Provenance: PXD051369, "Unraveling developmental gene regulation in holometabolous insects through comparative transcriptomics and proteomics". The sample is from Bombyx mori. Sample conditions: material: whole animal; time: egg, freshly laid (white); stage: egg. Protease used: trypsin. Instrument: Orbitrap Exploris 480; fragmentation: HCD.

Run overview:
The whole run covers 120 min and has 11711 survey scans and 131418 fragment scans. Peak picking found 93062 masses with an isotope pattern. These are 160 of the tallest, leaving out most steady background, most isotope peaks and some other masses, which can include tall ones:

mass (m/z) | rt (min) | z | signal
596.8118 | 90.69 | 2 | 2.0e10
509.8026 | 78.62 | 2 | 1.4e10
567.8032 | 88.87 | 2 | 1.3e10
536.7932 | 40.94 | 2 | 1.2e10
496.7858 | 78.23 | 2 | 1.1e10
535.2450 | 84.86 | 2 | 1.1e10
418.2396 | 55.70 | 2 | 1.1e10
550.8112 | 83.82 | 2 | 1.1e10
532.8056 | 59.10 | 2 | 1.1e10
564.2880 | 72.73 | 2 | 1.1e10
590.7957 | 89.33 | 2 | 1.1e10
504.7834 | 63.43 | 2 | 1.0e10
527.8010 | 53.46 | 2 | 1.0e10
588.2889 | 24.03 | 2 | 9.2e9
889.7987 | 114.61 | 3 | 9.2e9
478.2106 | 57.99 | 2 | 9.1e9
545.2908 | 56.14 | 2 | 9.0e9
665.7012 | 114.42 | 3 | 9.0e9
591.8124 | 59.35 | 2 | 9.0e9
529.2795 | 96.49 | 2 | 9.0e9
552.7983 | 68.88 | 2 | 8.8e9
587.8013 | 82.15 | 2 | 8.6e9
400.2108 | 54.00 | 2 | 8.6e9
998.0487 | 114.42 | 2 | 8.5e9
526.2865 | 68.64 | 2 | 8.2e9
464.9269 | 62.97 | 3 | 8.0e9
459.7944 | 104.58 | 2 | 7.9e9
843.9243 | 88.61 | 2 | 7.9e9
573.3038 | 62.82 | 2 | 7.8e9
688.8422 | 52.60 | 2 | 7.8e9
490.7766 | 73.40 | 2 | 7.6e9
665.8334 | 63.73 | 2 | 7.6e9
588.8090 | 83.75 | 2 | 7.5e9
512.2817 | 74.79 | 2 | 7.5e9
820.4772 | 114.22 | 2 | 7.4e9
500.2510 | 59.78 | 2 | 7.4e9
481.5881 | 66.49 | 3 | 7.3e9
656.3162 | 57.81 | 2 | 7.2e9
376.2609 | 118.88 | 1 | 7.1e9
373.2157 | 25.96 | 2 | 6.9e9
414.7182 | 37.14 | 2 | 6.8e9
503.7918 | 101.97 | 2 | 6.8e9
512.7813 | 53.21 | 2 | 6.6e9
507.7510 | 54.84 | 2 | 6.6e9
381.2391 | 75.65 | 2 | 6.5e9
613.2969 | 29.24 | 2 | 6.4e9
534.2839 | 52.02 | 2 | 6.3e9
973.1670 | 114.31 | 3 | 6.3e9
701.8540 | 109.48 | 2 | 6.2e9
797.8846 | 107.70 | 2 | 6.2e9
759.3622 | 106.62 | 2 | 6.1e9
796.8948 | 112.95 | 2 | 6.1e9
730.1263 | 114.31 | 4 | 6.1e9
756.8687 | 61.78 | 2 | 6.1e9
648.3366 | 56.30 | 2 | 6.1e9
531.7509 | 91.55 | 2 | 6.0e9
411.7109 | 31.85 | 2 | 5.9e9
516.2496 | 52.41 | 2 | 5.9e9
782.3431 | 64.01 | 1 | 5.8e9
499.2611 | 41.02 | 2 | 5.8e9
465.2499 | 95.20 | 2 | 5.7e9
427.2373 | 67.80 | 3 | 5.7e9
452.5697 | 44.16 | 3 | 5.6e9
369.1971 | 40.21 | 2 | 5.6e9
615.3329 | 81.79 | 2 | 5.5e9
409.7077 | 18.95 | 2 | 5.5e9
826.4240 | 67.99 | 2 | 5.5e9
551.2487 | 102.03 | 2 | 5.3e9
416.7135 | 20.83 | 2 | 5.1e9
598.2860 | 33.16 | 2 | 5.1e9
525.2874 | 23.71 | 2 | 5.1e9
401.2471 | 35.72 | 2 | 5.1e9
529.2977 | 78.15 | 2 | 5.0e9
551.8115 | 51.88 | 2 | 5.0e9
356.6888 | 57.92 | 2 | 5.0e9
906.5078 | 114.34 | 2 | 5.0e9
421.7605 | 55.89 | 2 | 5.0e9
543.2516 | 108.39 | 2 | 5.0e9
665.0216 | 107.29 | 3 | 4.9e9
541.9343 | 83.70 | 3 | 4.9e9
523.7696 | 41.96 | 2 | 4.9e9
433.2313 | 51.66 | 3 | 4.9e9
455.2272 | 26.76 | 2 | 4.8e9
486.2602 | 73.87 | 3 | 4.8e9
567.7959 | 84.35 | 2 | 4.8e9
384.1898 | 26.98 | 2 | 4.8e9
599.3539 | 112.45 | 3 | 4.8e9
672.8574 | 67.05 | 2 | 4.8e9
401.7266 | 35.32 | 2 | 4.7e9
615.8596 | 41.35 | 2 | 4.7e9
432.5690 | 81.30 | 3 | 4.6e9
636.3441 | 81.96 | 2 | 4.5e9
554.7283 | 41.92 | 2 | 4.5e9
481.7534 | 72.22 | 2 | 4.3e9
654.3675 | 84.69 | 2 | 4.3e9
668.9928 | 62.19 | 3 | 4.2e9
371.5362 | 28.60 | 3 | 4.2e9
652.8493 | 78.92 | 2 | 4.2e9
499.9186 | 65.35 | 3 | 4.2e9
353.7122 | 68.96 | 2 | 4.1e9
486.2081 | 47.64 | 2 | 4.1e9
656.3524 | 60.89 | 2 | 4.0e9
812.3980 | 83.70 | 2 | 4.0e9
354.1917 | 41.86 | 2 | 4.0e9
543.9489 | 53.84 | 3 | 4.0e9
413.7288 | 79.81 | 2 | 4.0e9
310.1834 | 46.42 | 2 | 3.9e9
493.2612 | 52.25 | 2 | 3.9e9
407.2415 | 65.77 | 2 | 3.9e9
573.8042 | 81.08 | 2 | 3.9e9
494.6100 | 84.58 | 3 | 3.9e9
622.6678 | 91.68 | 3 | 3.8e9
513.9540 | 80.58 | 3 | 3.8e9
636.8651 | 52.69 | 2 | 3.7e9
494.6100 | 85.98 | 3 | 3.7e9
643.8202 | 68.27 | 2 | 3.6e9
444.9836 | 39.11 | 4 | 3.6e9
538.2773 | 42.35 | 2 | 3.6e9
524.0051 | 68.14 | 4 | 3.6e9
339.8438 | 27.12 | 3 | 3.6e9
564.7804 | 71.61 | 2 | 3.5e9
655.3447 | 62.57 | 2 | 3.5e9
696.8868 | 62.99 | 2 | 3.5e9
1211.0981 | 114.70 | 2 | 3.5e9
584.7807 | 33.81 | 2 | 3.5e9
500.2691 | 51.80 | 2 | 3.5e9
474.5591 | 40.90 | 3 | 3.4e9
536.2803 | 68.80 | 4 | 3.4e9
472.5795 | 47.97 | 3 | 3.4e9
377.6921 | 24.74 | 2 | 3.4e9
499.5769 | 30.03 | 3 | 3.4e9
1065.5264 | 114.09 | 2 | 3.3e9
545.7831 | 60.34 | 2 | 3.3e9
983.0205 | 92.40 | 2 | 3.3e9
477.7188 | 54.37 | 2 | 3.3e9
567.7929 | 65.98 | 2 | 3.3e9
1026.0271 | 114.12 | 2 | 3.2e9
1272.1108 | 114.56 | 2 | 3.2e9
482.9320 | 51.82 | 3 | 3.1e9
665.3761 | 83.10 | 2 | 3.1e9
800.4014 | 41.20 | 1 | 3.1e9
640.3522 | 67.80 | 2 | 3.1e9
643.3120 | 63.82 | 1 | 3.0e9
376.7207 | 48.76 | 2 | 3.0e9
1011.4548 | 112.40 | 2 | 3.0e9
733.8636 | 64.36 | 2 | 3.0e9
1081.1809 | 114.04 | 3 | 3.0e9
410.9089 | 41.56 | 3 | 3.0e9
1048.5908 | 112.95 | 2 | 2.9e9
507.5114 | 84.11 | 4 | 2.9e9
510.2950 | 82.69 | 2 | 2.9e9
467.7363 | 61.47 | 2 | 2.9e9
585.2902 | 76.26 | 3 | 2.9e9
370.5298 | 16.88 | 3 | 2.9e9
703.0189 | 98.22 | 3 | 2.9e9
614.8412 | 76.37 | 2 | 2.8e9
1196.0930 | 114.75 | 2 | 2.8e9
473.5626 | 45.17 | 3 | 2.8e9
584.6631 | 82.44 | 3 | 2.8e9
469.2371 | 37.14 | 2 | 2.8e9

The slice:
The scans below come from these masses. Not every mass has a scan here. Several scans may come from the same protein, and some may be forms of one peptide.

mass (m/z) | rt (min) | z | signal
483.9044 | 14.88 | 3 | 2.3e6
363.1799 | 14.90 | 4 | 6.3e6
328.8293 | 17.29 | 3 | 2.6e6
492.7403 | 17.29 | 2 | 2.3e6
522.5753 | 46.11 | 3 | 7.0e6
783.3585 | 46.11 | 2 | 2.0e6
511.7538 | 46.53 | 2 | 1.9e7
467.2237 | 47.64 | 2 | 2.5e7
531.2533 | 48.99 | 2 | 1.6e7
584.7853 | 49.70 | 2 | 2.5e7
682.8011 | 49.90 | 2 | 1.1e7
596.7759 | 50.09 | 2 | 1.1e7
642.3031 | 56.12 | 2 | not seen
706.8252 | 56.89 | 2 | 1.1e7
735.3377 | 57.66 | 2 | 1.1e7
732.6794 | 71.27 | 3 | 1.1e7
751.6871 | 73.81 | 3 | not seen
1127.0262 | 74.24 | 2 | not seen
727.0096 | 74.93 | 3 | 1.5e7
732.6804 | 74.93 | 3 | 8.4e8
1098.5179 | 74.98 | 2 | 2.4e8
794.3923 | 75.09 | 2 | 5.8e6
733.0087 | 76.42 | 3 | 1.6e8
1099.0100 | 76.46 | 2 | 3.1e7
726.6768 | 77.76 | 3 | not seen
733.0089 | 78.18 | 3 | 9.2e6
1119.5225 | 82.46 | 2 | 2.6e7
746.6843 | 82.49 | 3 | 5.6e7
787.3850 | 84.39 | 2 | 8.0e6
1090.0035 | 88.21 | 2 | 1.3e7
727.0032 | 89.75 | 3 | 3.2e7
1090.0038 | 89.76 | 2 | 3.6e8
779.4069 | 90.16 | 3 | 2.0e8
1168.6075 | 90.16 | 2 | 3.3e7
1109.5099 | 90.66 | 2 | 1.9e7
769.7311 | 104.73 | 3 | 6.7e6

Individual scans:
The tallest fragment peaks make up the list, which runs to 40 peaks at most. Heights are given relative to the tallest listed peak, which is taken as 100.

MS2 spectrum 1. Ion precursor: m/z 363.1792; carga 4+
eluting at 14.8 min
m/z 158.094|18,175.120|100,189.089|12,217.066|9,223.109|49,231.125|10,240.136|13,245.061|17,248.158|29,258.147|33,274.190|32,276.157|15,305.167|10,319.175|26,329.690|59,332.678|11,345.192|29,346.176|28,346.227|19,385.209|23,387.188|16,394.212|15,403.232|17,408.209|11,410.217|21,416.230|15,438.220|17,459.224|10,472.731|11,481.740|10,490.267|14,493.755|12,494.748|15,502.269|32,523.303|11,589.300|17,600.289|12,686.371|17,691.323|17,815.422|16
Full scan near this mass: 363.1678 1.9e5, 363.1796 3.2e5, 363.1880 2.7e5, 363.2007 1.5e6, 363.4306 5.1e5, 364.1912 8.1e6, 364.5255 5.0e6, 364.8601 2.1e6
Best hit: SYDKHKGAC[Carbamidomethyl]EVR
Certainty: almost certain
From: Vitellogenin (VG, Q27309)
Marked peaks: 158.094 is y1-NH3, 175.120 is y1, 223.109 is a2, 274.190 is y2, 403.232 is y3, 410.217 is y7++, 691.323 is y6

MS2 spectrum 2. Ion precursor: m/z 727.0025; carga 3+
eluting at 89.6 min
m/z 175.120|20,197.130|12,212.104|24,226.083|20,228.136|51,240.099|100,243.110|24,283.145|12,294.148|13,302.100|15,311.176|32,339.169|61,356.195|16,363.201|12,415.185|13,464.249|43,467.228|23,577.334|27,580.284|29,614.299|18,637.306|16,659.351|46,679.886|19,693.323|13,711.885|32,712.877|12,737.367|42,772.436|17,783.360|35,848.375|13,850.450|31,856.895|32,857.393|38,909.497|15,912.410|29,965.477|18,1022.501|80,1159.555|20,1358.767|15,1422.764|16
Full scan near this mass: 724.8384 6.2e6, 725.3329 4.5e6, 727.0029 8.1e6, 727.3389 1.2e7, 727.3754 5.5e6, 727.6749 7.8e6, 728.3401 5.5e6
Best hit: [Gln->pyro-Glu]-QQVQFYENHGDIC[Carbamidomethyl]ITTSR
Certainty: almost certain
From: Vitellogenin (VG, Q27309)
Marked peaks: 175.120 is y1, 212.104 is a2, 228.136 is internal QV, 240.099 is b2, 311.176 is a3, 339.169 is b3, 356.195 is internal QVQ, 363.201 is y3, 464.249 is y4, 467.228 is b4, 577.334 is y5, 580.284 is y10++, 614.299 is b5, 637.306 is y11++, 737.367 is y6, 783.360 is y13++, 848.375 is y14-NH3++, 850.450 is y7, 856.895 is y14++, 857.393 is y14++ isotope, 912.410 is y15-NH3++, 965.477 is y8, 1022.501 is y9, 1159.555 is y10

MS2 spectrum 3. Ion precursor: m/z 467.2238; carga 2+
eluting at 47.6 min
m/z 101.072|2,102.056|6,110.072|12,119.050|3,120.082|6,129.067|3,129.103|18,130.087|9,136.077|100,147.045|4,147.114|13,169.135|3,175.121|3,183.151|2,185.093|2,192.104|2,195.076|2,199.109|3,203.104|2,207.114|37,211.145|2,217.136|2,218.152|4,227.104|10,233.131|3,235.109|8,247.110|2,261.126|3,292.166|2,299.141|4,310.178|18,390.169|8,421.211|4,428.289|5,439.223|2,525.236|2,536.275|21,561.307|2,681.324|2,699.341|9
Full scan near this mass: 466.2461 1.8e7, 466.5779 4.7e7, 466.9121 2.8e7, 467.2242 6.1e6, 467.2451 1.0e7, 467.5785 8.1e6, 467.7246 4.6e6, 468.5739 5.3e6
Best hit: AYYPEYK
Certainty: almost certain
From: Vitellogenin (VG, Q27309)
Marked peaks: 102.056 is imm(E), 129.103 is y1-H2O, 130.087 is y1-NH3, 136.077 is imm(Y), 147.114 is y1, 199.109 is internal PE-CO, 207.114 is a2, 227.104 is internal PE, 233.131 is internal YP-CO, 235.109 is b2, 261.126 is internal YP, 292.166 is y2-H2O, 310.178 is y2, 390.169 is internal YPE, 421.211 is y3-H2O, 439.223 is y3, 536.275 is y4, 681.324 is y5-H2O, 699.341 is y5

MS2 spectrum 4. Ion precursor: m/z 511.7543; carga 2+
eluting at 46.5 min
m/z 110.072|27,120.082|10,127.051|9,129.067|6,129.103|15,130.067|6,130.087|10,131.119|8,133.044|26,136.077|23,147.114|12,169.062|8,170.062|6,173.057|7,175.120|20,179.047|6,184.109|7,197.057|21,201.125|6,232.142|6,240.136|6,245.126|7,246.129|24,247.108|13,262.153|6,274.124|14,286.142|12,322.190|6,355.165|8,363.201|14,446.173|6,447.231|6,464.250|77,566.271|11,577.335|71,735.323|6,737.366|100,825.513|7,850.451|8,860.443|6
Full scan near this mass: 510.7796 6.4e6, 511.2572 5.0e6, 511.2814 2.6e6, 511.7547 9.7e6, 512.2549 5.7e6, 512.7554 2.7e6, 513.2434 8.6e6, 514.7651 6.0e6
Relative to scan 2, this peptide measures about 1156.49 Da lighter. The peaks in common include scan 2's y1, y3, y4, y5, y6 and y7.
Best hit: GDIC[Carbamidomethyl]ITTSR
Certainty: almost certain
From: Vitellogenin (VG, Q27309)
Marked peaks: 133.044 is imm(C(cam)), 173.057 is b2, 175.120 is y1, 245.126 is y2-NH3, 246.129 is internal IC[Carbamidomethyl]-CO, 262.153 is y2, 274.124 is internal IC[Carbamidomethyl], 286.142 is b3, 363.201 is y3, 446.173 is b4, 464.250 is y4, 577.335 is y5, 737.366 is y6, 850.451 is y7

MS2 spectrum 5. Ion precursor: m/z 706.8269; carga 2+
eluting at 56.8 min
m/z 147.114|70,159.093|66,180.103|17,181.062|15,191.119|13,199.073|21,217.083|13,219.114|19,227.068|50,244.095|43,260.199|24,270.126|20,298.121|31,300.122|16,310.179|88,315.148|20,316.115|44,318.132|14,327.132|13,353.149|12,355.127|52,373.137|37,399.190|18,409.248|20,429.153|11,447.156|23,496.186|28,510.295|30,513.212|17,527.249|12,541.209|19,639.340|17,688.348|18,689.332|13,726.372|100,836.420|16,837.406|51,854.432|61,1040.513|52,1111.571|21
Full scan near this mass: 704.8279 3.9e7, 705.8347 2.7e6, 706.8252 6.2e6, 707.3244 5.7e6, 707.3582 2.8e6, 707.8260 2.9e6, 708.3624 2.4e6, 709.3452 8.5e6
Best hit: EDQWQSETVYK
Certainty: almost certain
From: Vitellogenin (VG, Q27309)
Marked peaks: 147.114 is y1, 159.093 is imm(W), 217.083 is a2, 227.068 is b2-H2O, 244.095 is internal DQ, 300.122 is internal SET-H2O, 310.179 is y2, 315.148 is internal QW, 318.132 is internal SET, 355.127 is b3-H2O, 373.137 is b3, 409.248 is y3, 510.295 is y4, 541.209 is b4-H2O, 639.340 is y5, 726.372 is y6, 836.420 is y7-H2O, 837.406 is y7-NH3, 854.432 is y7, 1040.513 is y8

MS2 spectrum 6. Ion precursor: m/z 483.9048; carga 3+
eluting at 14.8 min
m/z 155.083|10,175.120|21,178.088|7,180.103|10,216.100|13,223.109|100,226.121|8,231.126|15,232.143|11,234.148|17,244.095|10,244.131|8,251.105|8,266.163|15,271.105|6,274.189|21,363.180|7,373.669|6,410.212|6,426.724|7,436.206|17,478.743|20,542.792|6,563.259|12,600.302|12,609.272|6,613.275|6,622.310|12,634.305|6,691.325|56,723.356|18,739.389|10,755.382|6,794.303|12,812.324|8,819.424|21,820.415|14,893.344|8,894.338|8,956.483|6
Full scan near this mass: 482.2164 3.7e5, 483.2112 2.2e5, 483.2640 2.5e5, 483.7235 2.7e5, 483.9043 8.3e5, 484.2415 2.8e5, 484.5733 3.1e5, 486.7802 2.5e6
The same neutral mass as scan 1, in a different charge state and at about the same time. The peaks in common include scan 1's y1, y2, y6 and y7++.
Best hit: SYDKHKGAC[Carbamidomethyl]EVR
Certainty: almost certain
From: Vitellogenin (VG, Q27309)
Marked peaks: 175.120 is y1, 223.109 is a2, 244.131 is internal DK, 251.105 is b2, 266.163 is internal KH, 274.189 is y2, 410.212 is y7++, 478.743 is y8++, 542.792 is y9++, 563.259 is y4, 600.302 is y10++, 613.275 is b5-H2O, 634.305 is y5, 691.325 is y6, 819.424 is y7, 956.483 is y8

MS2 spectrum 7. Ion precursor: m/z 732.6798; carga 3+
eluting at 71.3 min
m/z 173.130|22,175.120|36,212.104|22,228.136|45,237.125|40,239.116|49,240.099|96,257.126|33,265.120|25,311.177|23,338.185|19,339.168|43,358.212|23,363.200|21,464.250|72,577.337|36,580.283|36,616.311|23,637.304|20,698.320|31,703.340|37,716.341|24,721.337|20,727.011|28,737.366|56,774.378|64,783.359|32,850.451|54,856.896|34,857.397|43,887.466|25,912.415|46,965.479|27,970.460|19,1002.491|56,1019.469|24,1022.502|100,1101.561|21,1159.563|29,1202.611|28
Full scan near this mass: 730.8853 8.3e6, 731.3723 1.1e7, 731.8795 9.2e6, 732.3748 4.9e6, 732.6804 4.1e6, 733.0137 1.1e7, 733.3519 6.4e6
Relative to scan 2, this peptide measures about 17.03 Da heavier. Shared peaks include that scan's y7, y8, y9, y10, y10++, y11++, y13++ and y14++. Moved by the same mass: that scan's b2 to 257.126.
Best hit: QQVQFYENHGDIC[Carbamidomethyl]ITTSR
Certainty: almost certain
From: Vitellogenin (VG, Q27309)
Marked peaks: 175.120 is y1, 228.136 is internal QV, 239.116 is b2-H2O, 240.099 is b2-NH3, 257.126 is b2, 338.185 is b3-H2O, 339.168 is b3-NH3, 363.200 is y3, 464.250 is y4, 577.337 is y5, 580.283 is y10++, 637.304 is y11++, 721.337 is b12-H2O++, 727.011 is parent-NH3+++, 737.366 is y6, 783.359 is y13++, 850.451 is y7, 856.896 is y14++, 857.397 is y14++ isotope, 912.415 is y15-NH3++, 965.479 is y8, 970.460 is y16++, 1019.469 is b8-H2O, 1022.502 is y9, 1159.563 is y10

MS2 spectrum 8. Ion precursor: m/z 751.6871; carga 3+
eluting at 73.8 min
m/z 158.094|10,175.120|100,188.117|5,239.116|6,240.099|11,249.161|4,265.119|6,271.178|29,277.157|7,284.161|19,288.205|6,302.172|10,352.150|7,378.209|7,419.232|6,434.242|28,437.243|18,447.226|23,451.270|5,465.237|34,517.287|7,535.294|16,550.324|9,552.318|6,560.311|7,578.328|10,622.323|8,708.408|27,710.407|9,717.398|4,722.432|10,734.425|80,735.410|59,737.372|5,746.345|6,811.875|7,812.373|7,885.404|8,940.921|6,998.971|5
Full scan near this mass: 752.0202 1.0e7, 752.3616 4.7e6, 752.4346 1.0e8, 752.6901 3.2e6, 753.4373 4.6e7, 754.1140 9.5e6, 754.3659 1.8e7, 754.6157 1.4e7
Best hit: QQVQFYENH[Carbamidomethyl]GDIC[Carbamidomethyl]ITTSR
Certainty: less likely
Competing matches: QQVQFYENHGD[Carbamidomethyl]IC[Carbamidomethyl]ITTSR (less likely)
From: Vitellogenin (VG, Q27309), if the peptide is right
Marked peaks under the best match: 158.094 is y1-NH3, 175.120 is y1, 239.116 is b2-H2O, 240.099 is b2-NH3, 447.226 is y4-NH3, 560.311 is y5-NH3, 737.372 is y6, 811.875 is y13++, 812.373 is y13++ isotope, 885.404 is y14++, 940.921 is y15-NH3++, 998.971 is y16++

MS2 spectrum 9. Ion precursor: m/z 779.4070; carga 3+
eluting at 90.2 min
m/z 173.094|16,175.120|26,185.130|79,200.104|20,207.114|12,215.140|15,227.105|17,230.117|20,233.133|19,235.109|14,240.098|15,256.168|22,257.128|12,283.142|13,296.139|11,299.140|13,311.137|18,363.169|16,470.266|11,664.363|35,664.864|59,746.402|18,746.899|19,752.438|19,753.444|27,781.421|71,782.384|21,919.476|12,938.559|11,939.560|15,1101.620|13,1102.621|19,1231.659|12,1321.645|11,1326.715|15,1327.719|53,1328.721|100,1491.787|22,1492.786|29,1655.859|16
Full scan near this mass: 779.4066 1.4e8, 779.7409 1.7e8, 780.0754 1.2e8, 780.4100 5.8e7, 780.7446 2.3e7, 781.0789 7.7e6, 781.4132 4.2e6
Best hit: ALATQQAYYPEYK[Carbamidomethyl]YTSILR
Certainty: less likely
From: Vitellogenin (VG, Q27309), if the peptide is right
Marked peaks: 175.120 is y1, 185.130 is b2, 256.168 is b3, 752.438 is y6, 1326.715 is y10

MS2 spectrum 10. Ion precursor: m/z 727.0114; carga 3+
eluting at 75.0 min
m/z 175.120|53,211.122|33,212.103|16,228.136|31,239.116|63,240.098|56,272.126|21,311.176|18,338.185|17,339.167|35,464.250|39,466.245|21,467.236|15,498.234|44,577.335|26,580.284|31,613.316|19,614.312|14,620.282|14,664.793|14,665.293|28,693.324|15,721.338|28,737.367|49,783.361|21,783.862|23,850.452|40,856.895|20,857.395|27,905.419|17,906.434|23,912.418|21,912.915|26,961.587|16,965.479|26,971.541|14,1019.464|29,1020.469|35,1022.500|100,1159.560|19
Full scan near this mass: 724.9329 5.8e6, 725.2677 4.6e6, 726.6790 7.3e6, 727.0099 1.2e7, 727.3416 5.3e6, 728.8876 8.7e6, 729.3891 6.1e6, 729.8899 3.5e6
The same precursor as scan 2, but 15 min earlier. Recurring here: scan 2's y6, y7, y8, y9, y10, y10++, y13++ and y14++.
Best hit: [Gln->pyro-Glu]-QQVQFYENHGDIC[Carbamidomethyl]ITTSR
Certainty: highly likely
From: Vitellogenin (VG, Q27309)
Marked peaks: 175.120 is y1, 212.103 is a2, 228.136 is internal QV, 240.098 is b2, 311.176 is a3, 339.167 is b3, 464.250 is y4, 577.335 is y5, 580.284 is y10++, 737.367 is y6, 783.361 is y13++, 783.862 is y13++ isotope, 850.452 is y7, 856.895 is y14++, 857.395 is y14++ isotope, 912.418 is y15-NH3++, 912.915 is y15-NH3++ isotope, 965.479 is y8, 1022.500 is y9, 1159.560 is y10

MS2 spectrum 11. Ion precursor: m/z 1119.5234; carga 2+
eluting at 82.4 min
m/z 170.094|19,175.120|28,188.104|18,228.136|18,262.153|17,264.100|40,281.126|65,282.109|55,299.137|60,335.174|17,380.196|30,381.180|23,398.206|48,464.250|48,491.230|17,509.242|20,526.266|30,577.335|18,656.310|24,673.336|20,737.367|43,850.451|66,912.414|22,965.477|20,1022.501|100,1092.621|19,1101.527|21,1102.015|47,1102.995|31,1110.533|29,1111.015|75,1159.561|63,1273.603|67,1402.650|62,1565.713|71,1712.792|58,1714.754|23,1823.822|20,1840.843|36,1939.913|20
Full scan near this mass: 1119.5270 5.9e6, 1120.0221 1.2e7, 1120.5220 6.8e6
Best hit: unassigned

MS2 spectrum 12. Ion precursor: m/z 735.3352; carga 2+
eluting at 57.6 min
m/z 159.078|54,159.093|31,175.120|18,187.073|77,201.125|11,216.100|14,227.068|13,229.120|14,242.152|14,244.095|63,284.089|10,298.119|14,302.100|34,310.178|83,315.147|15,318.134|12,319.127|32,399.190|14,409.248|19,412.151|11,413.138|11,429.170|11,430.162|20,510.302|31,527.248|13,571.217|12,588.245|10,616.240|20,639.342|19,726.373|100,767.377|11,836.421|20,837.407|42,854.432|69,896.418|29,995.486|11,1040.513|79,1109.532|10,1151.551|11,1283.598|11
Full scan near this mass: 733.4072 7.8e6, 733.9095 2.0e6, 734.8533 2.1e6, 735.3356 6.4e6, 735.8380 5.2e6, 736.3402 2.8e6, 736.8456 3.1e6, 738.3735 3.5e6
Relative to scan 5, this peptide measures about 57.02 Da heavier. Shared peaks include that scan's y2, y3, y5, y6, y7 and y8. Moved by the same mass: scan 5's b3 to 430.162 (b4 here).
Best hit: GEDQWQSETVYK
Certainty: almost certain
From: Vitellogenin (VG, Q27309)
Marked peaks: 159.078 is a2, 159.093 is imm(W), 187.073 is b2, 201.125 is internal TV, 216.100 is internal QS, 244.095 is internal DQ, 284.089 is b3-H2O, 302.100 is b3, 310.178 is y2, 315.147 is internal QW, 318.134 is internal SET, 409.248 is y3, 412.151 is b4-H2O, 413.138 is b4-NH3, 430.162 is b4, 588.245 is a5, 616.240 is b5, 639.342 is y5, 726.373 is y6, 836.421 is y7-H2O, 837.407 is y7-NH3, 854.432 is y7, 1040.513 is y8, 1151.551 is y9-NH3, 1283.598 is y10

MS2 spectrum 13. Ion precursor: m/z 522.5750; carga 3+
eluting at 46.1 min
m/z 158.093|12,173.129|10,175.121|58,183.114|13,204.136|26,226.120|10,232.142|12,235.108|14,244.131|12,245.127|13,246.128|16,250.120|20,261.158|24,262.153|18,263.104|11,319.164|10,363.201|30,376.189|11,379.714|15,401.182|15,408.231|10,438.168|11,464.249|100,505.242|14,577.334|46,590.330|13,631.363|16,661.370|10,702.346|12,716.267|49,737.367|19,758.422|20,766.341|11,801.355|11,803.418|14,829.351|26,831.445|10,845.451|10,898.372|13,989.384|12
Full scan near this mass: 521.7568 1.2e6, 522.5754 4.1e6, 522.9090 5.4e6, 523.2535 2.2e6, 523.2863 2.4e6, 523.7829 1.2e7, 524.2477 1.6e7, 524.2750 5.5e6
Relative to scan 4, this peptide measures about 543.21 Da heavier. The peaks in common include that scan's y1, y2, y3, y4, y5 and y6. Moved by the same mass: scan 4's b2 to 716.267 (b6 here), b3 to 829.351 (b7 here), b4 to 989.384 (b8 here).
Best hit: YENHGDIC[Carbamidomethyl]ITTSR
Certainty: almost certain
From: Vitellogenin (VG, Q27309)
Marked peaks: 158.093 is y1-NH3, 175.121 is y1, 245.127 is y2-NH3, 262.153 is y2, 363.201 is y3, 464.249 is y4, 577.334 is y5, 716.267 is b6, 737.367 is y6, 801.355 is a7, 829.351 is b7, 989.384 is b8

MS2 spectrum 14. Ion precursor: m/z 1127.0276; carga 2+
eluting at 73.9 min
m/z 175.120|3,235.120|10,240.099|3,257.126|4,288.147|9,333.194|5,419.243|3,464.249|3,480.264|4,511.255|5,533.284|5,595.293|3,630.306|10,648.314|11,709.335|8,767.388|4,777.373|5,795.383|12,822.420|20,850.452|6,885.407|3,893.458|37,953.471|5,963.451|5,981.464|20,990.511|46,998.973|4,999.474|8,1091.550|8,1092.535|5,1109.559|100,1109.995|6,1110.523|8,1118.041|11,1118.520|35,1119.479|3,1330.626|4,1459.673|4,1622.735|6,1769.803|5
Best hit: QQVQFYENH[Carbamidomethyl]GDIC[Carbamidomethyl]ITTSR
Certainty: less likely
Competing matches: QQVQFYENHGD[Carbamidomethyl]IC[Carbamidomethyl]ITTSR (less likely)
From: Vitellogenin (VG, Q27309), if the peptide is right
Marked peaks under the best match: 175.120 is y1, 240.099 is b2-NH3, 257.126 is b2, 464.249 is y4, 850.452 is y7, 885.407 is y14++, 998.973 is y16++, 999.474 is y16++ isotope, 1118.520 is parent-NH3++, 1330.626 is y11, 1459.673 is y12, 1622.735 is y13, 1769.803 is y14

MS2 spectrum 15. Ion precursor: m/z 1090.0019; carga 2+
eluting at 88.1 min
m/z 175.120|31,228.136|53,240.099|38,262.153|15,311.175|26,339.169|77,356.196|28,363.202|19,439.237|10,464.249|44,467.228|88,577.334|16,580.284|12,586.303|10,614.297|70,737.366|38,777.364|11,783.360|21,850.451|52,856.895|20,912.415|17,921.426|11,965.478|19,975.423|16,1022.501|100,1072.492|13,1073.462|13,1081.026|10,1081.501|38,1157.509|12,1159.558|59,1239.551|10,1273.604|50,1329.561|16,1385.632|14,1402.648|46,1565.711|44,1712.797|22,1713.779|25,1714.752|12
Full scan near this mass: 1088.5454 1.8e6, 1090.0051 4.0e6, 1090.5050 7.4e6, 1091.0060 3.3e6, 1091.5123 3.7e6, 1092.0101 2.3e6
Same neutral mass as scan 2, in a different charge state. The peaks in common include scan 2's y6, y7, y8, y9, y10, y10++, y13++ and y14++.
Best hit: [Gln->pyro-Glu]-QQVQFYENHGDIC[Carbamidomethyl]ITTSR
Certainty: almost certain
From: Vitellogenin (VG, Q27309)
Marked peaks: 175.120 is y1, 228.136 is internal QV, 240.099 is b2, 262.153 is y2, 311.175 is a3, 339.169 is b3, 356.196 is internal QVQ, 363.202 is y3, 464.249 is y4, 467.228 is b4, 577.334 is y5, 580.284 is y10++, 586.303 is a5, 614.297 is b5, 737.366 is y6, 777.364 is b6, 783.360 is y13++, 850.451 is y7, 856.895 is y14++, 912.415 is y15-NH3++, 965.478 is y8, 1022.501 is y9, 1081.501 is parent-NH3++, 1157.509 is b9, 1159.558 is y10, 1273.604 is y11, 1329.561 is b11, 1385.632 is y12-NH3, 1402.648 is y12, 1565.711 is y13, 1712.797 is y14

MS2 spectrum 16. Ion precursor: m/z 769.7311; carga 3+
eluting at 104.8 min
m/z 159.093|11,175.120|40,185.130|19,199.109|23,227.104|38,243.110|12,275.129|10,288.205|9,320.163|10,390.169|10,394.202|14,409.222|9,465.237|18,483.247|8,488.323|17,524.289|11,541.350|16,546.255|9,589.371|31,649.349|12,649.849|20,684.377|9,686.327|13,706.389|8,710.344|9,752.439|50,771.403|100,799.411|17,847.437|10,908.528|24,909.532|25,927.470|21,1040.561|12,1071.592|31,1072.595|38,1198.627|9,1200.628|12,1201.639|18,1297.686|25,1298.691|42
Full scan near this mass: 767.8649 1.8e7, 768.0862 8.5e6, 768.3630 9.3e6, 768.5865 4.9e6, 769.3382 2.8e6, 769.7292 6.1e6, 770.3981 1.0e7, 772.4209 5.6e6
Best hit: ALATQQAYYPEYK[Formyl]YTSILR
Certainty: highly likely
From: Vitellogenin (VG, Q27309)
Marked peaks: 175.120 is y1, 185.130 is b2, 288.205 is y2, 390.169 is internal YPE, 465.237 is internal YTSI, 488.323 is y4, 589.371 is y5, 649.349 is y10++, 684.377 is b7, 752.439 is y6, 847.437 is b8, 908.528 is y7, 909.532 is y7 isotope, 1071.592 is y8, 1072.595 is y8 isotope, 1200.628 is y9, 1201.639 is y9 isotope, 1297.686 is y10

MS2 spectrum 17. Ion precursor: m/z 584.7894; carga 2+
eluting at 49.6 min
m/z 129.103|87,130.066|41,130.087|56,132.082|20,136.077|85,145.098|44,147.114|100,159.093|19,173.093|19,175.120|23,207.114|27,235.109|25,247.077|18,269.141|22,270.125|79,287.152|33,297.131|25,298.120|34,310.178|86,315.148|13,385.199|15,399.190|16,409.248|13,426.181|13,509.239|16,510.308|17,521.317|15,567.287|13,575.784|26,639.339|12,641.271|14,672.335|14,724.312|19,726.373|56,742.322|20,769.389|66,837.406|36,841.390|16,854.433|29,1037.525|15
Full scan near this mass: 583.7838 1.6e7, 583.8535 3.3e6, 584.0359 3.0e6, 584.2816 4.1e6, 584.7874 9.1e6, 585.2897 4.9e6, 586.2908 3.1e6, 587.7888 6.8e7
Relative to scan 5, the neutral mass is about 244.08 Da lighter. Shared peaks include that scan's y1, y2, y3, y5, y6 and y7.
Best hit: QWQSETVYK
Certainty: almost certain
From: Vitellogenin (VG, Q27309)
Marked peaks: 129.103 is y1-H2O, 130.087 is y1-NH3, 136.077 is imm(Y), 147.114 is y1, 159.093 is imm(W), 287.152 is a2, 298.120 is b2-NH3, 310.178 is y2, 315.148 is b2, 409.248 is y3, 426.181 is b3-NH3, 575.784 is parent-H2O++, 639.339 is y5, 641.271 is b5-H2O, 726.373 is y6, 742.322 is b6-H2O, 837.406 is y7-NH3, 841.390 is b7-H2O, 854.433 is y7

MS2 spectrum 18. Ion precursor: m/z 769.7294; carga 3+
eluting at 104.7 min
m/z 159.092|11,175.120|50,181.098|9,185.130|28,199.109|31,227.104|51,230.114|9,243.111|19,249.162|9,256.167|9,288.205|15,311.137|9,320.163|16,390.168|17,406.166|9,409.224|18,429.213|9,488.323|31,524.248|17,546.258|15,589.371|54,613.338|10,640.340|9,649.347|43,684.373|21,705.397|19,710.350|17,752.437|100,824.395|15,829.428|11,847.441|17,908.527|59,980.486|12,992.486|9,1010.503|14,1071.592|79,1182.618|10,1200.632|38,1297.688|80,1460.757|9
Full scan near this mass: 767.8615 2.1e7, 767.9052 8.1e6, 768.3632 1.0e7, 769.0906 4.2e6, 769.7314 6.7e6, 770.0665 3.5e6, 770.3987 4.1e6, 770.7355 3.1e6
Same precursor as scan 16 and at about the same time. The peaks in common include scan 16's y4, y5, y6, y7, y8, y9, y10 and y10++.
Best hit: ALATQQAYYPEYK[Formyl]YTSILR
Certainty: highly likely
From: Vitellogenin (VG, Q27309)
Marked peaks: 175.120 is y1, 185.130 is b2, 199.109 is internal PE-CO, 227.104 is internal PE, 230.114 is internal TQ, 256.167 is b3, 288.205 is y2, 320.163 is internal YK[Formyl], 390.168 is internal YPE, 429.213 is internal ATQQ, 488.323 is y4, 546.258 is internal PEYK[Formyl], 589.371 is y5, 613.338 is b6, 640.340 is y10-H2O++, 649.347 is y10++, 684.373 is b7, 752.437 is y6, 829.428 is b8-H2O, 847.441 is b8, 908.527 is y7, 992.486 is b9-H2O, 1010.503 is b9, 1071.592 is y8, 1182.618 is y9-H2O, 1200.632 is y9, 1297.688 is y10, 1460.757 is y11

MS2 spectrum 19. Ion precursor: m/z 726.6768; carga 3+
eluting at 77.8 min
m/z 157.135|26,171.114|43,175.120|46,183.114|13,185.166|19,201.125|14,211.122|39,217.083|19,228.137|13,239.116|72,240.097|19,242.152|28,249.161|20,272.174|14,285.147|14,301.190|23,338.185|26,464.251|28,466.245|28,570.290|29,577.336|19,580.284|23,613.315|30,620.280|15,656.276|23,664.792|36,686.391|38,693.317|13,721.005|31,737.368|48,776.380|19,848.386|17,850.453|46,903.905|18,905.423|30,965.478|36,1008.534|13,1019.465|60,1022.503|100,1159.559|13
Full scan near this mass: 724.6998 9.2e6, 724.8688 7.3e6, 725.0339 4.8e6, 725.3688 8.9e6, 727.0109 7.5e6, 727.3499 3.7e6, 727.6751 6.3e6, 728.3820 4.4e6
Relative to scan 7, this peptide measures about 18.01 Da lighter. Recurring here: that scan's y4, y5, y6, y7, y8, y9, y10 and y10++.
Best hit: QQVQFYE[Dehydrated]NHGDIC[Carbamidomethyl]ITTSR
Certainty: highly likely
From: Vitellogenin (VG, Q27309)
Marked peaks: 175.120 is y1, 228.137 is internal QV, 239.116 is b2-H2O, 240.097 is b2-NH3, 338.185 is b3-H2O, 464.251 is y4, 466.245 is b4-H2O, 577.336 is y5, 580.284 is y10++, 613.315 is b5-H2O, 656.276 is b11-NH3++, 664.792 is b11++, 721.005 is parent-NH3+++, 737.368 is y6, 776.380 is b6-H2O, 850.453 is y7, 905.423 is b7, 965.478 is y8, 1019.465 is b8, 1022.503 is y9, 1159.559 is y10

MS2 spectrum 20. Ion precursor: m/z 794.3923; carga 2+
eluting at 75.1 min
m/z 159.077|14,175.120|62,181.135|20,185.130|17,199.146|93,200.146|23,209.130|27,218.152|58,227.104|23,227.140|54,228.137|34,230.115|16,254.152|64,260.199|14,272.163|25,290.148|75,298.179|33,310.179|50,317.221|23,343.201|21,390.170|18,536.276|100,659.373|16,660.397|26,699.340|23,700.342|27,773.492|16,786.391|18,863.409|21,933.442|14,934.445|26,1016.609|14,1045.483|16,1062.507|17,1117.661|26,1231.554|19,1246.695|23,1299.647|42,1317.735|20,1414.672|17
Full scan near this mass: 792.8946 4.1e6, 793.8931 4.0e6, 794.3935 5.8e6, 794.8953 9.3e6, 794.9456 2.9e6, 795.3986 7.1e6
Against scan 3, the neutral mass is about 654.34 Da heavier. Recurring here: scan 3's y2, y4 and y5.
Best hit: [Acetyl]-ALATQQAYYPEYK
Certainty: highly likely
From: Vitellogenin (VG, Q27309)
Marked peaks: 199.146 is a2, 209.130 is b2-H2O, 227.140 is b2, 298.179 is b3, 310.179 is y2, 390.170 is internal YPE, 536.276 is y4, 699.340 is y5, 933.442 is y7

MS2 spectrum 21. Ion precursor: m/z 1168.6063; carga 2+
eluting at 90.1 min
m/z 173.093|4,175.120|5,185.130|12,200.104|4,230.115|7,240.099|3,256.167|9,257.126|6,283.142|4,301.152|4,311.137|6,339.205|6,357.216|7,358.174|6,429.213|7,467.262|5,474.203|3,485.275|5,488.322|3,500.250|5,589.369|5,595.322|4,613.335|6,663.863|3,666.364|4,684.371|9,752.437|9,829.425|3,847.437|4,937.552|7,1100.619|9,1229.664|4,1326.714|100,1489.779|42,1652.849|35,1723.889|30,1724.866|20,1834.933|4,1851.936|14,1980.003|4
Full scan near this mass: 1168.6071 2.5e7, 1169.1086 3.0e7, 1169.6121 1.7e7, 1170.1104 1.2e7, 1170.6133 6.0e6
Relative to scan 16, this peptide measures about 29.03 Da heavier. The peaks in common include scan 16's b2, b7, b8, y1, y4, y5 and y6. Moved by the same mass, divided by the ion's charge: that scan's y7 to 937.552, y8 to 1100.619, y9 to 1229.664, y10 to 1326.714, y10++ to 663.863.
Best hit: ALATQQAYYPEYK[Carbamidomethyl]YTSILR
Certainty: highly likely
From: Vitellogenin (VG, Q27309)
Marked peaks: 173.093 is internal AT, 175.120 is y1, 185.130 is b2, 200.104 is internal QA, 230.115 is internal TQ, 256.167 is b3, 257.126 is internal QQ, 283.142 is internal ATQ-H2O, 301.152 is internal ATQ, 339.205 is b4-H2O, 357.216 is b4, 358.174 is internal TQQ, 429.213 is internal ATQQ, 467.262 is b5-H2O, 485.275 is b5, 488.322 is y4, 589.369 is y5, 595.322 is b6-H2O, 613.335 is b6, 663.863 is y10++, 666.364 is b7-H2O, 684.371 is b7, 752.437 is y6, 829.425 is b8-H2O, 847.437 is b8, 937.552 is y7, 1100.619 is y8, 1229.664 is y9, 1326.714 is y10, 1489.779 is y11, 1652.849 is y12, 1723.889 is y13, 1851.936 is y14, 1980.003 is y15

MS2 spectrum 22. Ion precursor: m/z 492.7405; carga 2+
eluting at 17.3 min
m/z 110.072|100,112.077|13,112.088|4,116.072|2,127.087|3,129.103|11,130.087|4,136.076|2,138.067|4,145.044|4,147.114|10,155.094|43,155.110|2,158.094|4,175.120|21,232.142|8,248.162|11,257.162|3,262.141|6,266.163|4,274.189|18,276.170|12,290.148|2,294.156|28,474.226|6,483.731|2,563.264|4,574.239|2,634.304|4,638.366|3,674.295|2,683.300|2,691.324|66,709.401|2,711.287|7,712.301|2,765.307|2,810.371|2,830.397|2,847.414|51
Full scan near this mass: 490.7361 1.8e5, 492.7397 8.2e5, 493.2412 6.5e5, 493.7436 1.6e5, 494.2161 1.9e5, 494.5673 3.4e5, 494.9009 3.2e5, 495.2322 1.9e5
Compared with scan 1, the neutral mass is about 465.22 Da lighter. Recurring here: that scan's y1, y2 and y6.
Best hit: HK[Formyl]GAC[Carbamidomethyl]EVR
Certainty: highly likely
From: Vitellogenin (VG, Q27309)
Marked peaks: 110.072 is imm(H), 112.088 is imm(R-NH3), 158.094 is y1-NH3, 175.120 is y1, 257.162 is y2-NH3, 266.163 is a2, 274.189 is y2, 294.156 is b2, 483.731 is parent-H2O++, 563.264 is y4, 634.304 is y5, 674.295 is y6-NH3, 683.300 is a6, 691.324 is y6, 711.287 is b6, 847.414 is y7

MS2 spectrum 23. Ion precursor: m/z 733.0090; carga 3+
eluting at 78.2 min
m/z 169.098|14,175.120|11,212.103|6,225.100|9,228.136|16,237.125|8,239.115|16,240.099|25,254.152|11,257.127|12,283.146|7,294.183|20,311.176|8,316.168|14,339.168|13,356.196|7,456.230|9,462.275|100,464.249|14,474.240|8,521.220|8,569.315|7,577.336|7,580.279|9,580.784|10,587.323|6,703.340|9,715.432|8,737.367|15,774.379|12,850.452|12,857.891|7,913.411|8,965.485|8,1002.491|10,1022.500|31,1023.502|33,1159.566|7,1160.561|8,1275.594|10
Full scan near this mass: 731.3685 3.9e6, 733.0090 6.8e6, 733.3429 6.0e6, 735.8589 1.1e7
Relative to scan 7, the neutral mass is about 0.99 Da heavier. The peaks in common include that scan's y4, y5, y6, y7, y8, y9, y10 and y10++.
Best hit: QQVQFYEN[Deamidated]HGDIC[Carbamidomethyl]ITTSR
Certainty: more likely than not
Competing matches: QQVQ[Deamidated]FYENHGDIC[Carbamidomethyl]ITTSR (less likely)
From: Vitellogenin (VG, Q27309)
Marked peaks under the best match: 175.120 is y1, 239.115 is b2-H2O, 240.099 is b2-NH3, 257.127 is b2, 339.168 is b3-NH3, 356.196 is b3, 464.249 is y4, 474.240 is y8-H2O++, 577.336 is y5, 580.279 is y10++, 580.784 is y10++ isotope, 737.367 is y6, 850.452 is y7, 965.485 is y8, 1022.500 is y9, 1023.502 is y9 isotope, 1159.566 is y10, 1160.561 is y10 isotope

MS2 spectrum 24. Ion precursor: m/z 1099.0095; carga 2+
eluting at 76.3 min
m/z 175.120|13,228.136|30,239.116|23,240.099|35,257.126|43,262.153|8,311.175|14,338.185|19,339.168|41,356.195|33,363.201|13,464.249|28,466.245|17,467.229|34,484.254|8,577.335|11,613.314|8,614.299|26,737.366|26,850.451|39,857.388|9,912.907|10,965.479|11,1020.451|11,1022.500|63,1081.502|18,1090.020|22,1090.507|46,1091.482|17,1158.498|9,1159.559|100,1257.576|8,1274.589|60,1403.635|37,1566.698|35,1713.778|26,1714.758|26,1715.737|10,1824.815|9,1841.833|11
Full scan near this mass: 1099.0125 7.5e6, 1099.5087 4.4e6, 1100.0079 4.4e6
Against scan 7, the neutral mass is about 0.99 Da heavier. Shared peaks include that scan's y3, y4, y5, y6, y7, y8, y9 and y10. Moved by the same mass, divided by the ion's charge: that scan's y14++ to 857.388.
Best hit: QQVQFYEN[Deamidated]HGDIC[Carbamidomethyl]ITTSR
Certainty: almost certain
From: Vitellogenin (VG, Q27309)
Marked peaks: 175.120 is y1, 228.136 is internal QV, 239.116 is b2-H2O, 240.099 is b2-NH3, 257.126 is b2, 262.153 is y2, 338.185 is b3-H2O, 339.168 is b3-NH3, 356.195 is b3, 363.201 is y3, 464.249 is y4, 466.245 is b4-H2O, 467.229 is b4-NH3, 484.254 is b4, 577.335 is y5, 613.314 is b5-H2O, 614.299 is b5-NH3, 737.366 is y6, 850.451 is y7, 857.388 is y14++, 912.907 is y15-NH3++, 965.479 is y8, 1020.451 is b8-H2O, 1022.500 is y9, 1090.507 is parent-NH3++, 1158.498 is b9-NH3, 1159.559 is y10, 1274.589 is y11, 1403.635 is y12, 1566.698 is y13, 1713.778 is y14, 1841.833 is y15

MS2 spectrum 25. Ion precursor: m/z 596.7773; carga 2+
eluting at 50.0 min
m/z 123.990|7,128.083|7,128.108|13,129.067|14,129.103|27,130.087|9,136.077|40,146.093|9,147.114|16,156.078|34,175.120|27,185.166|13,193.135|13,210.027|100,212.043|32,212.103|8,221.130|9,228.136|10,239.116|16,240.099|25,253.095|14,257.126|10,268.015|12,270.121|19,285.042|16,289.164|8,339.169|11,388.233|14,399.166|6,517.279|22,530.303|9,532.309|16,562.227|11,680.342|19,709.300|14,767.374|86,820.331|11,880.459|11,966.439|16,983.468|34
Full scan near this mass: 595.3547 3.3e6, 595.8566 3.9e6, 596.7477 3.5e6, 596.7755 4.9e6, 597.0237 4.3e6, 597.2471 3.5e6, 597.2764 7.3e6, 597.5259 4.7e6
Relative to scan 24, this peptide measures about 1004.46 Da lighter. The peaks in common include scan 24's b2. Shifted by that mass: scan 24's y11 to 270.121 (y2 here), y12 to 399.166 (y3 here), y13 to 562.227 (y4 here), y14 to 709.300 (y5 here).
Best hit: QQVQFYENH
Certainty: almost certain
From: Vitellogenin (VG, Q27309)
Marked peaks: 136.077 is imm(Y), 156.078 is y1, 239.116 is b2-H2O, 240.099 is b2-NH3, 253.095 is y2-NH3, 257.126 is b2, 270.121 is y2, 339.169 is b3-NH3, 399.166 is y3, 562.227 is y4, 709.300 is y5, 820.331 is y6-NH3

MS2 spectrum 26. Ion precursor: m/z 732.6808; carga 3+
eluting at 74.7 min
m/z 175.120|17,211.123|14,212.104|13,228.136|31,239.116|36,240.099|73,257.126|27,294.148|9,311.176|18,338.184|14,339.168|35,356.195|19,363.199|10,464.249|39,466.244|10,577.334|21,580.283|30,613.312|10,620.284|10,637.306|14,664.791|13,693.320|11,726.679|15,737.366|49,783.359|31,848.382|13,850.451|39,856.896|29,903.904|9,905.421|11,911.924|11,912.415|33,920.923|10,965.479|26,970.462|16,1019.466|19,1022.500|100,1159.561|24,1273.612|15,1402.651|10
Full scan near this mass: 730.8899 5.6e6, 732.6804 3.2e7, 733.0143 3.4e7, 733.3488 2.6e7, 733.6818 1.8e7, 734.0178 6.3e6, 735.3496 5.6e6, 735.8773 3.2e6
Same precursor as scan 7, but 3 min later. The peaks in common include that scan's y8, y9, y10, y10++, y11++, y13++, y14++ and y16++.
Best hit: QQVQFYENHGDIC[Carbamidomethyl]ITTSR
Certainty: almost certain
From: Vitellogenin (VG, Q27309)
Marked peaks: 175.120 is y1, 228.136 is internal QV, 239.116 is b2-H2O, 240.099 is b2-NH3, 257.126 is b2, 338.184 is b3-H2O, 339.168 is b3-NH3, 356.195 is b3, 363.199 is y3, 464.249 is y4, 466.244 is b4-H2O, 577.334 is y5, 580.283 is y10++, 613.312 is b5-H2O, 637.306 is y11++, 664.791 is b11-H2O++, 693.320 is y12-NH3++, 726.679 is parent-H2O+++, 737.366 is y6, 783.359 is y13++, 848.382 is y14-NH3++, 850.451 is y7, 856.896 is y14++, 905.421 is b7-H2O, 911.924 is y15-H2O++, 912.415 is y15-NH3++, 920.923 is y15++, 965.479 is y8, 970.462 is y16++, 1019.466 is b8-H2O, 1022.500 is y9, 1159.561 is y10, 1273.612 is y11, 1402.651 is y12

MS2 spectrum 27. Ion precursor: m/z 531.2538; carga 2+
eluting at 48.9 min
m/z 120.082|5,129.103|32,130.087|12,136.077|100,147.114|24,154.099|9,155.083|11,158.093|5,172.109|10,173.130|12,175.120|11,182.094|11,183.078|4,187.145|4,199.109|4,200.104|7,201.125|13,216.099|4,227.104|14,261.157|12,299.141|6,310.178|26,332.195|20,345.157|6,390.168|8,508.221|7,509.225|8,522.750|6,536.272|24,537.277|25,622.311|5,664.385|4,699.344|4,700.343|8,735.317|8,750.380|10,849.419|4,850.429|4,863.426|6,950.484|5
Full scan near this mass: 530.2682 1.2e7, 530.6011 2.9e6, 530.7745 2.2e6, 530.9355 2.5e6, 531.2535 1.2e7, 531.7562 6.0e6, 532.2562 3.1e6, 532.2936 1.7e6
Relative to scan 3, the neutral mass is about 128.06 Da heavier. Recurring here: scan 3's y1, y2, y4 and y5.
Best hit: QAYYPEYK
Certainty: almost certain
From: Vitellogenin (VG, Q27309)
Marked peaks: 129.103 is y1-H2O, 130.087 is y1-NH3, 136.077 is imm(Y), 147.114 is y1, 172.109 is a2, 182.094 is b2-H2O, 183.078 is b2-NH3, 199.109 is internal PE-CO, 200.104 is b2, 227.104 is internal PE, 310.178 is y2, 345.157 is b3-H2O, 390.168 is internal YPE, 508.221 is b4-H2O, 536.272 is y4, 699.344 is y5

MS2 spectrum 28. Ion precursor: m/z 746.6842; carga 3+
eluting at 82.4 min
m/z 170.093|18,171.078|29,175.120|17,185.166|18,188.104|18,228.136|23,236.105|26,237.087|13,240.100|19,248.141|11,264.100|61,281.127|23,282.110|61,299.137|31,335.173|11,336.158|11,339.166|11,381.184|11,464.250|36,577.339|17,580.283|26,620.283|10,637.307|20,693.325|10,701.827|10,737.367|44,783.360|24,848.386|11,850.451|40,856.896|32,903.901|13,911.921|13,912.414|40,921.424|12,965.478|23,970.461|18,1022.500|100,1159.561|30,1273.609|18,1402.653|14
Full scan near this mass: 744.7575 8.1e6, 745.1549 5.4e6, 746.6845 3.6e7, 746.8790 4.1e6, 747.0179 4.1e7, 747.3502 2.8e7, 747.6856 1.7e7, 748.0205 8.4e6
Against scan 26, the neutral mass is about 42.01 Da heavier. Shared peaks include that scan's y10, y10++, y11, y11++, y12, y13++, y14++ and y16++. Moved by the same mass: scan 26's b2 to 299.137.
Best hit: [Acetyl]-QQVQFYENHGDIC[Carbamidomethyl]ITTSR
Certainty: more likely than not
From: Vitellogenin (VG, Q27309), if the peptide is right
Marked peaks: 171.078 is b1, 175.120 is y1, 228.136 is internal QV, 281.127 is b2-H2O, 282.110 is b2-NH3, 299.137 is b2, 381.184 is b3-NH3, 464.250 is y4, 577.339 is y5, 580.283 is y10++, 637.307 is y11++, 701.827 is y12++, 737.367 is y6, 783.360 is y13++, 848.386 is y14-NH3++, 850.451 is y7, 856.896 is y14++, 911.921 is y15-H2O++, 912.414 is y15-NH3++, 965.478 is y8, 970.461 is y16++, 1022.500 is y9, 1159.561 is y10, 1273.609 is y11, 1402.653 is y12

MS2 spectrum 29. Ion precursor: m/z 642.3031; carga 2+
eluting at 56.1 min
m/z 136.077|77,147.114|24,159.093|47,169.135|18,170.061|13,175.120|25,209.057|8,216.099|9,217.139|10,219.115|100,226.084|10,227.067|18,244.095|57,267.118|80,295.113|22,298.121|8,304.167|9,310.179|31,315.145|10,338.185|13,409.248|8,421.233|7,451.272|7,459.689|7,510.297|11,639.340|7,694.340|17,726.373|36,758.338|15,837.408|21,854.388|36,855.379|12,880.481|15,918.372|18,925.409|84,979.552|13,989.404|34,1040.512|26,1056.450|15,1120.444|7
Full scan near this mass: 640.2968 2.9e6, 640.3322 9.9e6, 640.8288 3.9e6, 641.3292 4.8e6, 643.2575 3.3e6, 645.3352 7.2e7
Against scan 17, the neutral mass is about 115.03 Da heavier. The peaks in common include that scan's y1, y2, y3, y5 and y6.
Best hit: DQWQSETVYK
Certainty: almost certain
From: Vitellogenin (VG, Q27309)
Marked peaks: 136.077 is imm(Y), 147.114 is y1, 159.093 is imm(W), 216.099 is a2, 226.084 is b2-H2O, 227.067 is b2-NH3, 244.095 is b2, 310.179 is y2, 409.248 is y3, 510.297 is y4, 639.340 is y5, 726.373 is y6, 837.408 is y7-NH3, 1040.512 is y8

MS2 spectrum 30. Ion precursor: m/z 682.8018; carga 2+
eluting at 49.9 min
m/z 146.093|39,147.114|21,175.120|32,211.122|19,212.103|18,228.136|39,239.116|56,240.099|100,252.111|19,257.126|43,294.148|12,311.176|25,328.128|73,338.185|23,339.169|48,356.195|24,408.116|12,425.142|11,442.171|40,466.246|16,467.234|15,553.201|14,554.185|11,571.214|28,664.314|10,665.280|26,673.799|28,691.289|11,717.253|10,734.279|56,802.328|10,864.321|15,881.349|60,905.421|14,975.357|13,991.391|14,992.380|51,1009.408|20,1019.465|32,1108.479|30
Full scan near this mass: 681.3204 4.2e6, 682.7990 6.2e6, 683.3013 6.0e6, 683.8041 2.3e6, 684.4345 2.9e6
Relative to scan 25, this peptide measures about 172.05 Da heavier. Recurring here: scan 25's b2. Moved by the same mass: that scan's y1 to 328.128 (y3 here), y2 to 442.171 (y4 here), y3 to 571.214 (y5 here), y4 to 734.279 (y6 here), y5 to 881.349 (y7 here).
Best hit: QQVQFYENHGD
Certainty: almost certain
From: Vitellogenin (VG, Q27309)
Marked peaks: 228.136 is internal QV, 239.116 is b2-H2O, 240.099 is b2-NH3, 252.111 is internal NH, 257.126 is b2, 328.128 is y3, 338.185 is b3-H2O, 339.169 is b3-NH3, 356.195 is b3, 425.142 is y4-NH3, 442.171 is y4, 466.246 is b4-H2O, 553.201 is y5-H2O, 554.185 is y5-NH3, 571.214 is y5, 673.799 is parent-H2O++, 717.253 is y6-NH3, 734.279 is y6, 864.321 is y7-NH3, 881.349 is y7, 905.421 is b7-H2O, 991.391 is y8-H2O, 992.380 is y8-NH3, 1009.408 is y8, 1019.465 is b8-H2O, 1108.479 is y9

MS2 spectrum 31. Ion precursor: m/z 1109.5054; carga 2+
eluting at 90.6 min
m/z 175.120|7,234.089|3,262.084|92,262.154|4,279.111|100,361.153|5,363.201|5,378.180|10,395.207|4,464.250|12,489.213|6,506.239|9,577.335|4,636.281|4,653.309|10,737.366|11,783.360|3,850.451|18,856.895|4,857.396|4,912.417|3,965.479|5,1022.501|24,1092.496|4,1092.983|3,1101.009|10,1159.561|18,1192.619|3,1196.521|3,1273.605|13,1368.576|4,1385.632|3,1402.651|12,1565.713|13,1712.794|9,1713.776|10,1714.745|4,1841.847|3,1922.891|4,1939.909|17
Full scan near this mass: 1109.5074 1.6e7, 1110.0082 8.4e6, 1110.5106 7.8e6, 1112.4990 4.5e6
Best hit: no peptide assigned

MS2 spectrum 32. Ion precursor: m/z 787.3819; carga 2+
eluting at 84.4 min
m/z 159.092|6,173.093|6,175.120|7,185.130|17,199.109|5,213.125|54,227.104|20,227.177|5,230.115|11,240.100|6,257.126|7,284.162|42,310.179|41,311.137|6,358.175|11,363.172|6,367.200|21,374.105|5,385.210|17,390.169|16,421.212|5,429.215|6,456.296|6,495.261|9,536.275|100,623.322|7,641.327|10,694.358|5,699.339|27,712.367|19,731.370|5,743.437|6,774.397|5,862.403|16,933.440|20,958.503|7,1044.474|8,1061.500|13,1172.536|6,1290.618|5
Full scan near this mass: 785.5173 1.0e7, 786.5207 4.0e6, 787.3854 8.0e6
Against scan 20, this peptide measures about 14.02 Da lighter. Recurring here: that scan's y2, y4, y5 and y7. Shifted by that mass: scan 20's b2 to 213.125, b3 to 284.162.
Best hit: [Formyl]-ALATQQAYYPEYK
Certainty: highly likely
From: Vitellogenin (VG, Q27309)
Marked peaks: 173.093 is internal AT, 185.130 is a2, 199.109 is internal PE-CO, 213.125 is b2, 227.104 is internal PE, 230.115 is internal TQ, 257.126 is internal QQ, 284.162 is b3, 310.179 is y2, 358.175 is internal TQQ, 367.200 is b4-H2O, 385.210 is b4, 390.169 is internal YPE, 421.212 is y3-H2O, 429.215 is internal ATQQ, 495.261 is b5-H2O, 536.275 is y4, 623.322 is b6-H2O, 641.327 is b6, 694.358 is b7-H2O, 699.339 is y5, 712.367 is b7, 862.403 is y6, 933.440 is y7, 1044.474 is y8-NH3, 1061.500 is y8, 1172.536 is y9-NH3, 1290.618 is y10

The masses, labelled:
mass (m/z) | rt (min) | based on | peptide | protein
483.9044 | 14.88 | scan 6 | SYDKHKGAC[Carbamidomethyl]EVR | VG
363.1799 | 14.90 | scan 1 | SYDKHKGAC[Carbamidomethyl]EVR | VG
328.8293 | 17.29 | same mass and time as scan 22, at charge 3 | HK[Formyl]GAC[Carbamidomethyl]EVR | VG
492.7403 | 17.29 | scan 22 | HK[Formyl]GAC[Carbamidomethyl]EVR | VG
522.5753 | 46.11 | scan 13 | YENHGDIC[Carbamidomethyl]ITTSR | VG
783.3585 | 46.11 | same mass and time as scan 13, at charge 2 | YENHGDIC[Carbamidomethyl]ITTSR | VG
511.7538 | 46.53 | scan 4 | GDIC[Carbamidomethyl]ITTSR | VG
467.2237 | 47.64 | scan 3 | AYYPEYK | VG
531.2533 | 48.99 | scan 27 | QAYYPEYK | VG
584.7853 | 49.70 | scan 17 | QWQSETVYK | VG
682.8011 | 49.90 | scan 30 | QQVQFYENHGD | VG
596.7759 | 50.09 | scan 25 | QQVQFYENH | VG
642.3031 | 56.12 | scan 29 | DQWQSETVYK | VG
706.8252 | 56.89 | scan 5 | EDQWQSETVYK | VG
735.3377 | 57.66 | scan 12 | GEDQWQSETVYK | VG
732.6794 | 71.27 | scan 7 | QQVQFYENHGDIC[Carbamidomethyl]ITTSR | VG
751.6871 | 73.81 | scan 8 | QQVQFYENH[Carbamidomethyl]GDIC[Carbamidomethyl]ITTSR (only a guess) | VG, if the peptide is right
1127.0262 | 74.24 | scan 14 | QQVQFYENH[Carbamidomethyl]GDIC[Carbamidomethyl]ITTSR (only a guess) | VG, if the peptide is right
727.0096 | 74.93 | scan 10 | [Gln->pyro-Glu]-QQVQFYENHGDIC[Carbamidomethyl]ITTSR | VG
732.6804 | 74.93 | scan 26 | QQVQFYENHGDIC[Carbamidomethyl]ITTSR | VG
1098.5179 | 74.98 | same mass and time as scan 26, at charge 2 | QQVQFYENHGDIC[Carbamidomethyl]ITTSR | VG
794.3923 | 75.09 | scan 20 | [Acetyl]-ALATQQAYYPEYK | VG
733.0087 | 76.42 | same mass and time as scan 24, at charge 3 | QQVQFYEN[Deamidated]HGDIC[Carbamidomethyl]ITTSR | VG
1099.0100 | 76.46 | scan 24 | QQVQFYEN[Deamidated]HGDIC[Carbamidomethyl]ITTSR | VG
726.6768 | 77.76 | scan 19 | QQVQFYE[Dehydrated]NHGDIC[Carbamidomethyl]ITTSR | VG
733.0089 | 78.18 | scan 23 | QQVQFYEN[Deamidated]HGDIC[Carbamidomethyl]ITTSR (site uncertain) | VG
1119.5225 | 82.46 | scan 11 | no label | -
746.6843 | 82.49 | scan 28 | [Acetyl]-QQVQFYENHGDIC[Carbamidomethyl]ITTSR (uncertain) | VG, if the peptide is right
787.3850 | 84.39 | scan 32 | [Formyl]-ALATQQAYYPEYK | VG
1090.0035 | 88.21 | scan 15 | [Gln->pyro-Glu]-QQVQFYENHGDIC[Carbamidomethyl]ITTSR | VG
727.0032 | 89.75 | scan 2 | [Gln->pyro-Glu]-QQVQFYENHGDIC[Carbamidomethyl]ITTSR | VG
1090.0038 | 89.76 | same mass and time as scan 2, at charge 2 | [Gln->pyro-Glu]-QQVQFYENHGDIC[Carbamidomethyl]ITTSR | VG
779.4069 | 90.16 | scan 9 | ALATQQAYYPEYK[Carbamidomethyl]YTSILR (only a guess) | VG, if the peptide is right
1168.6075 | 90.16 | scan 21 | ALATQQAYYPEYK[Carbamidomethyl]YTSILR | VG
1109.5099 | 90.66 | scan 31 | no label | -
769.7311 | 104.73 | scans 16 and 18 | ALATQQAYYPEYK[Formyl]YTSILR | VG

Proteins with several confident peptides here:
- Scans 1, 2, 3, 4, 5, 6, 7, 10, 12, 13, 15, 16, 17, 18, 19, 20, 21, 22, 23, 24, 25, 26, 27, 29, 30 and 32: 15 peptides of Vitellogenin (VG, Q27309). These scans cover residues 1646-1664, 1677-1688 and 1691-1720 of its 1782 residues. Scans 8, 9, 14 and 28 may belong here too.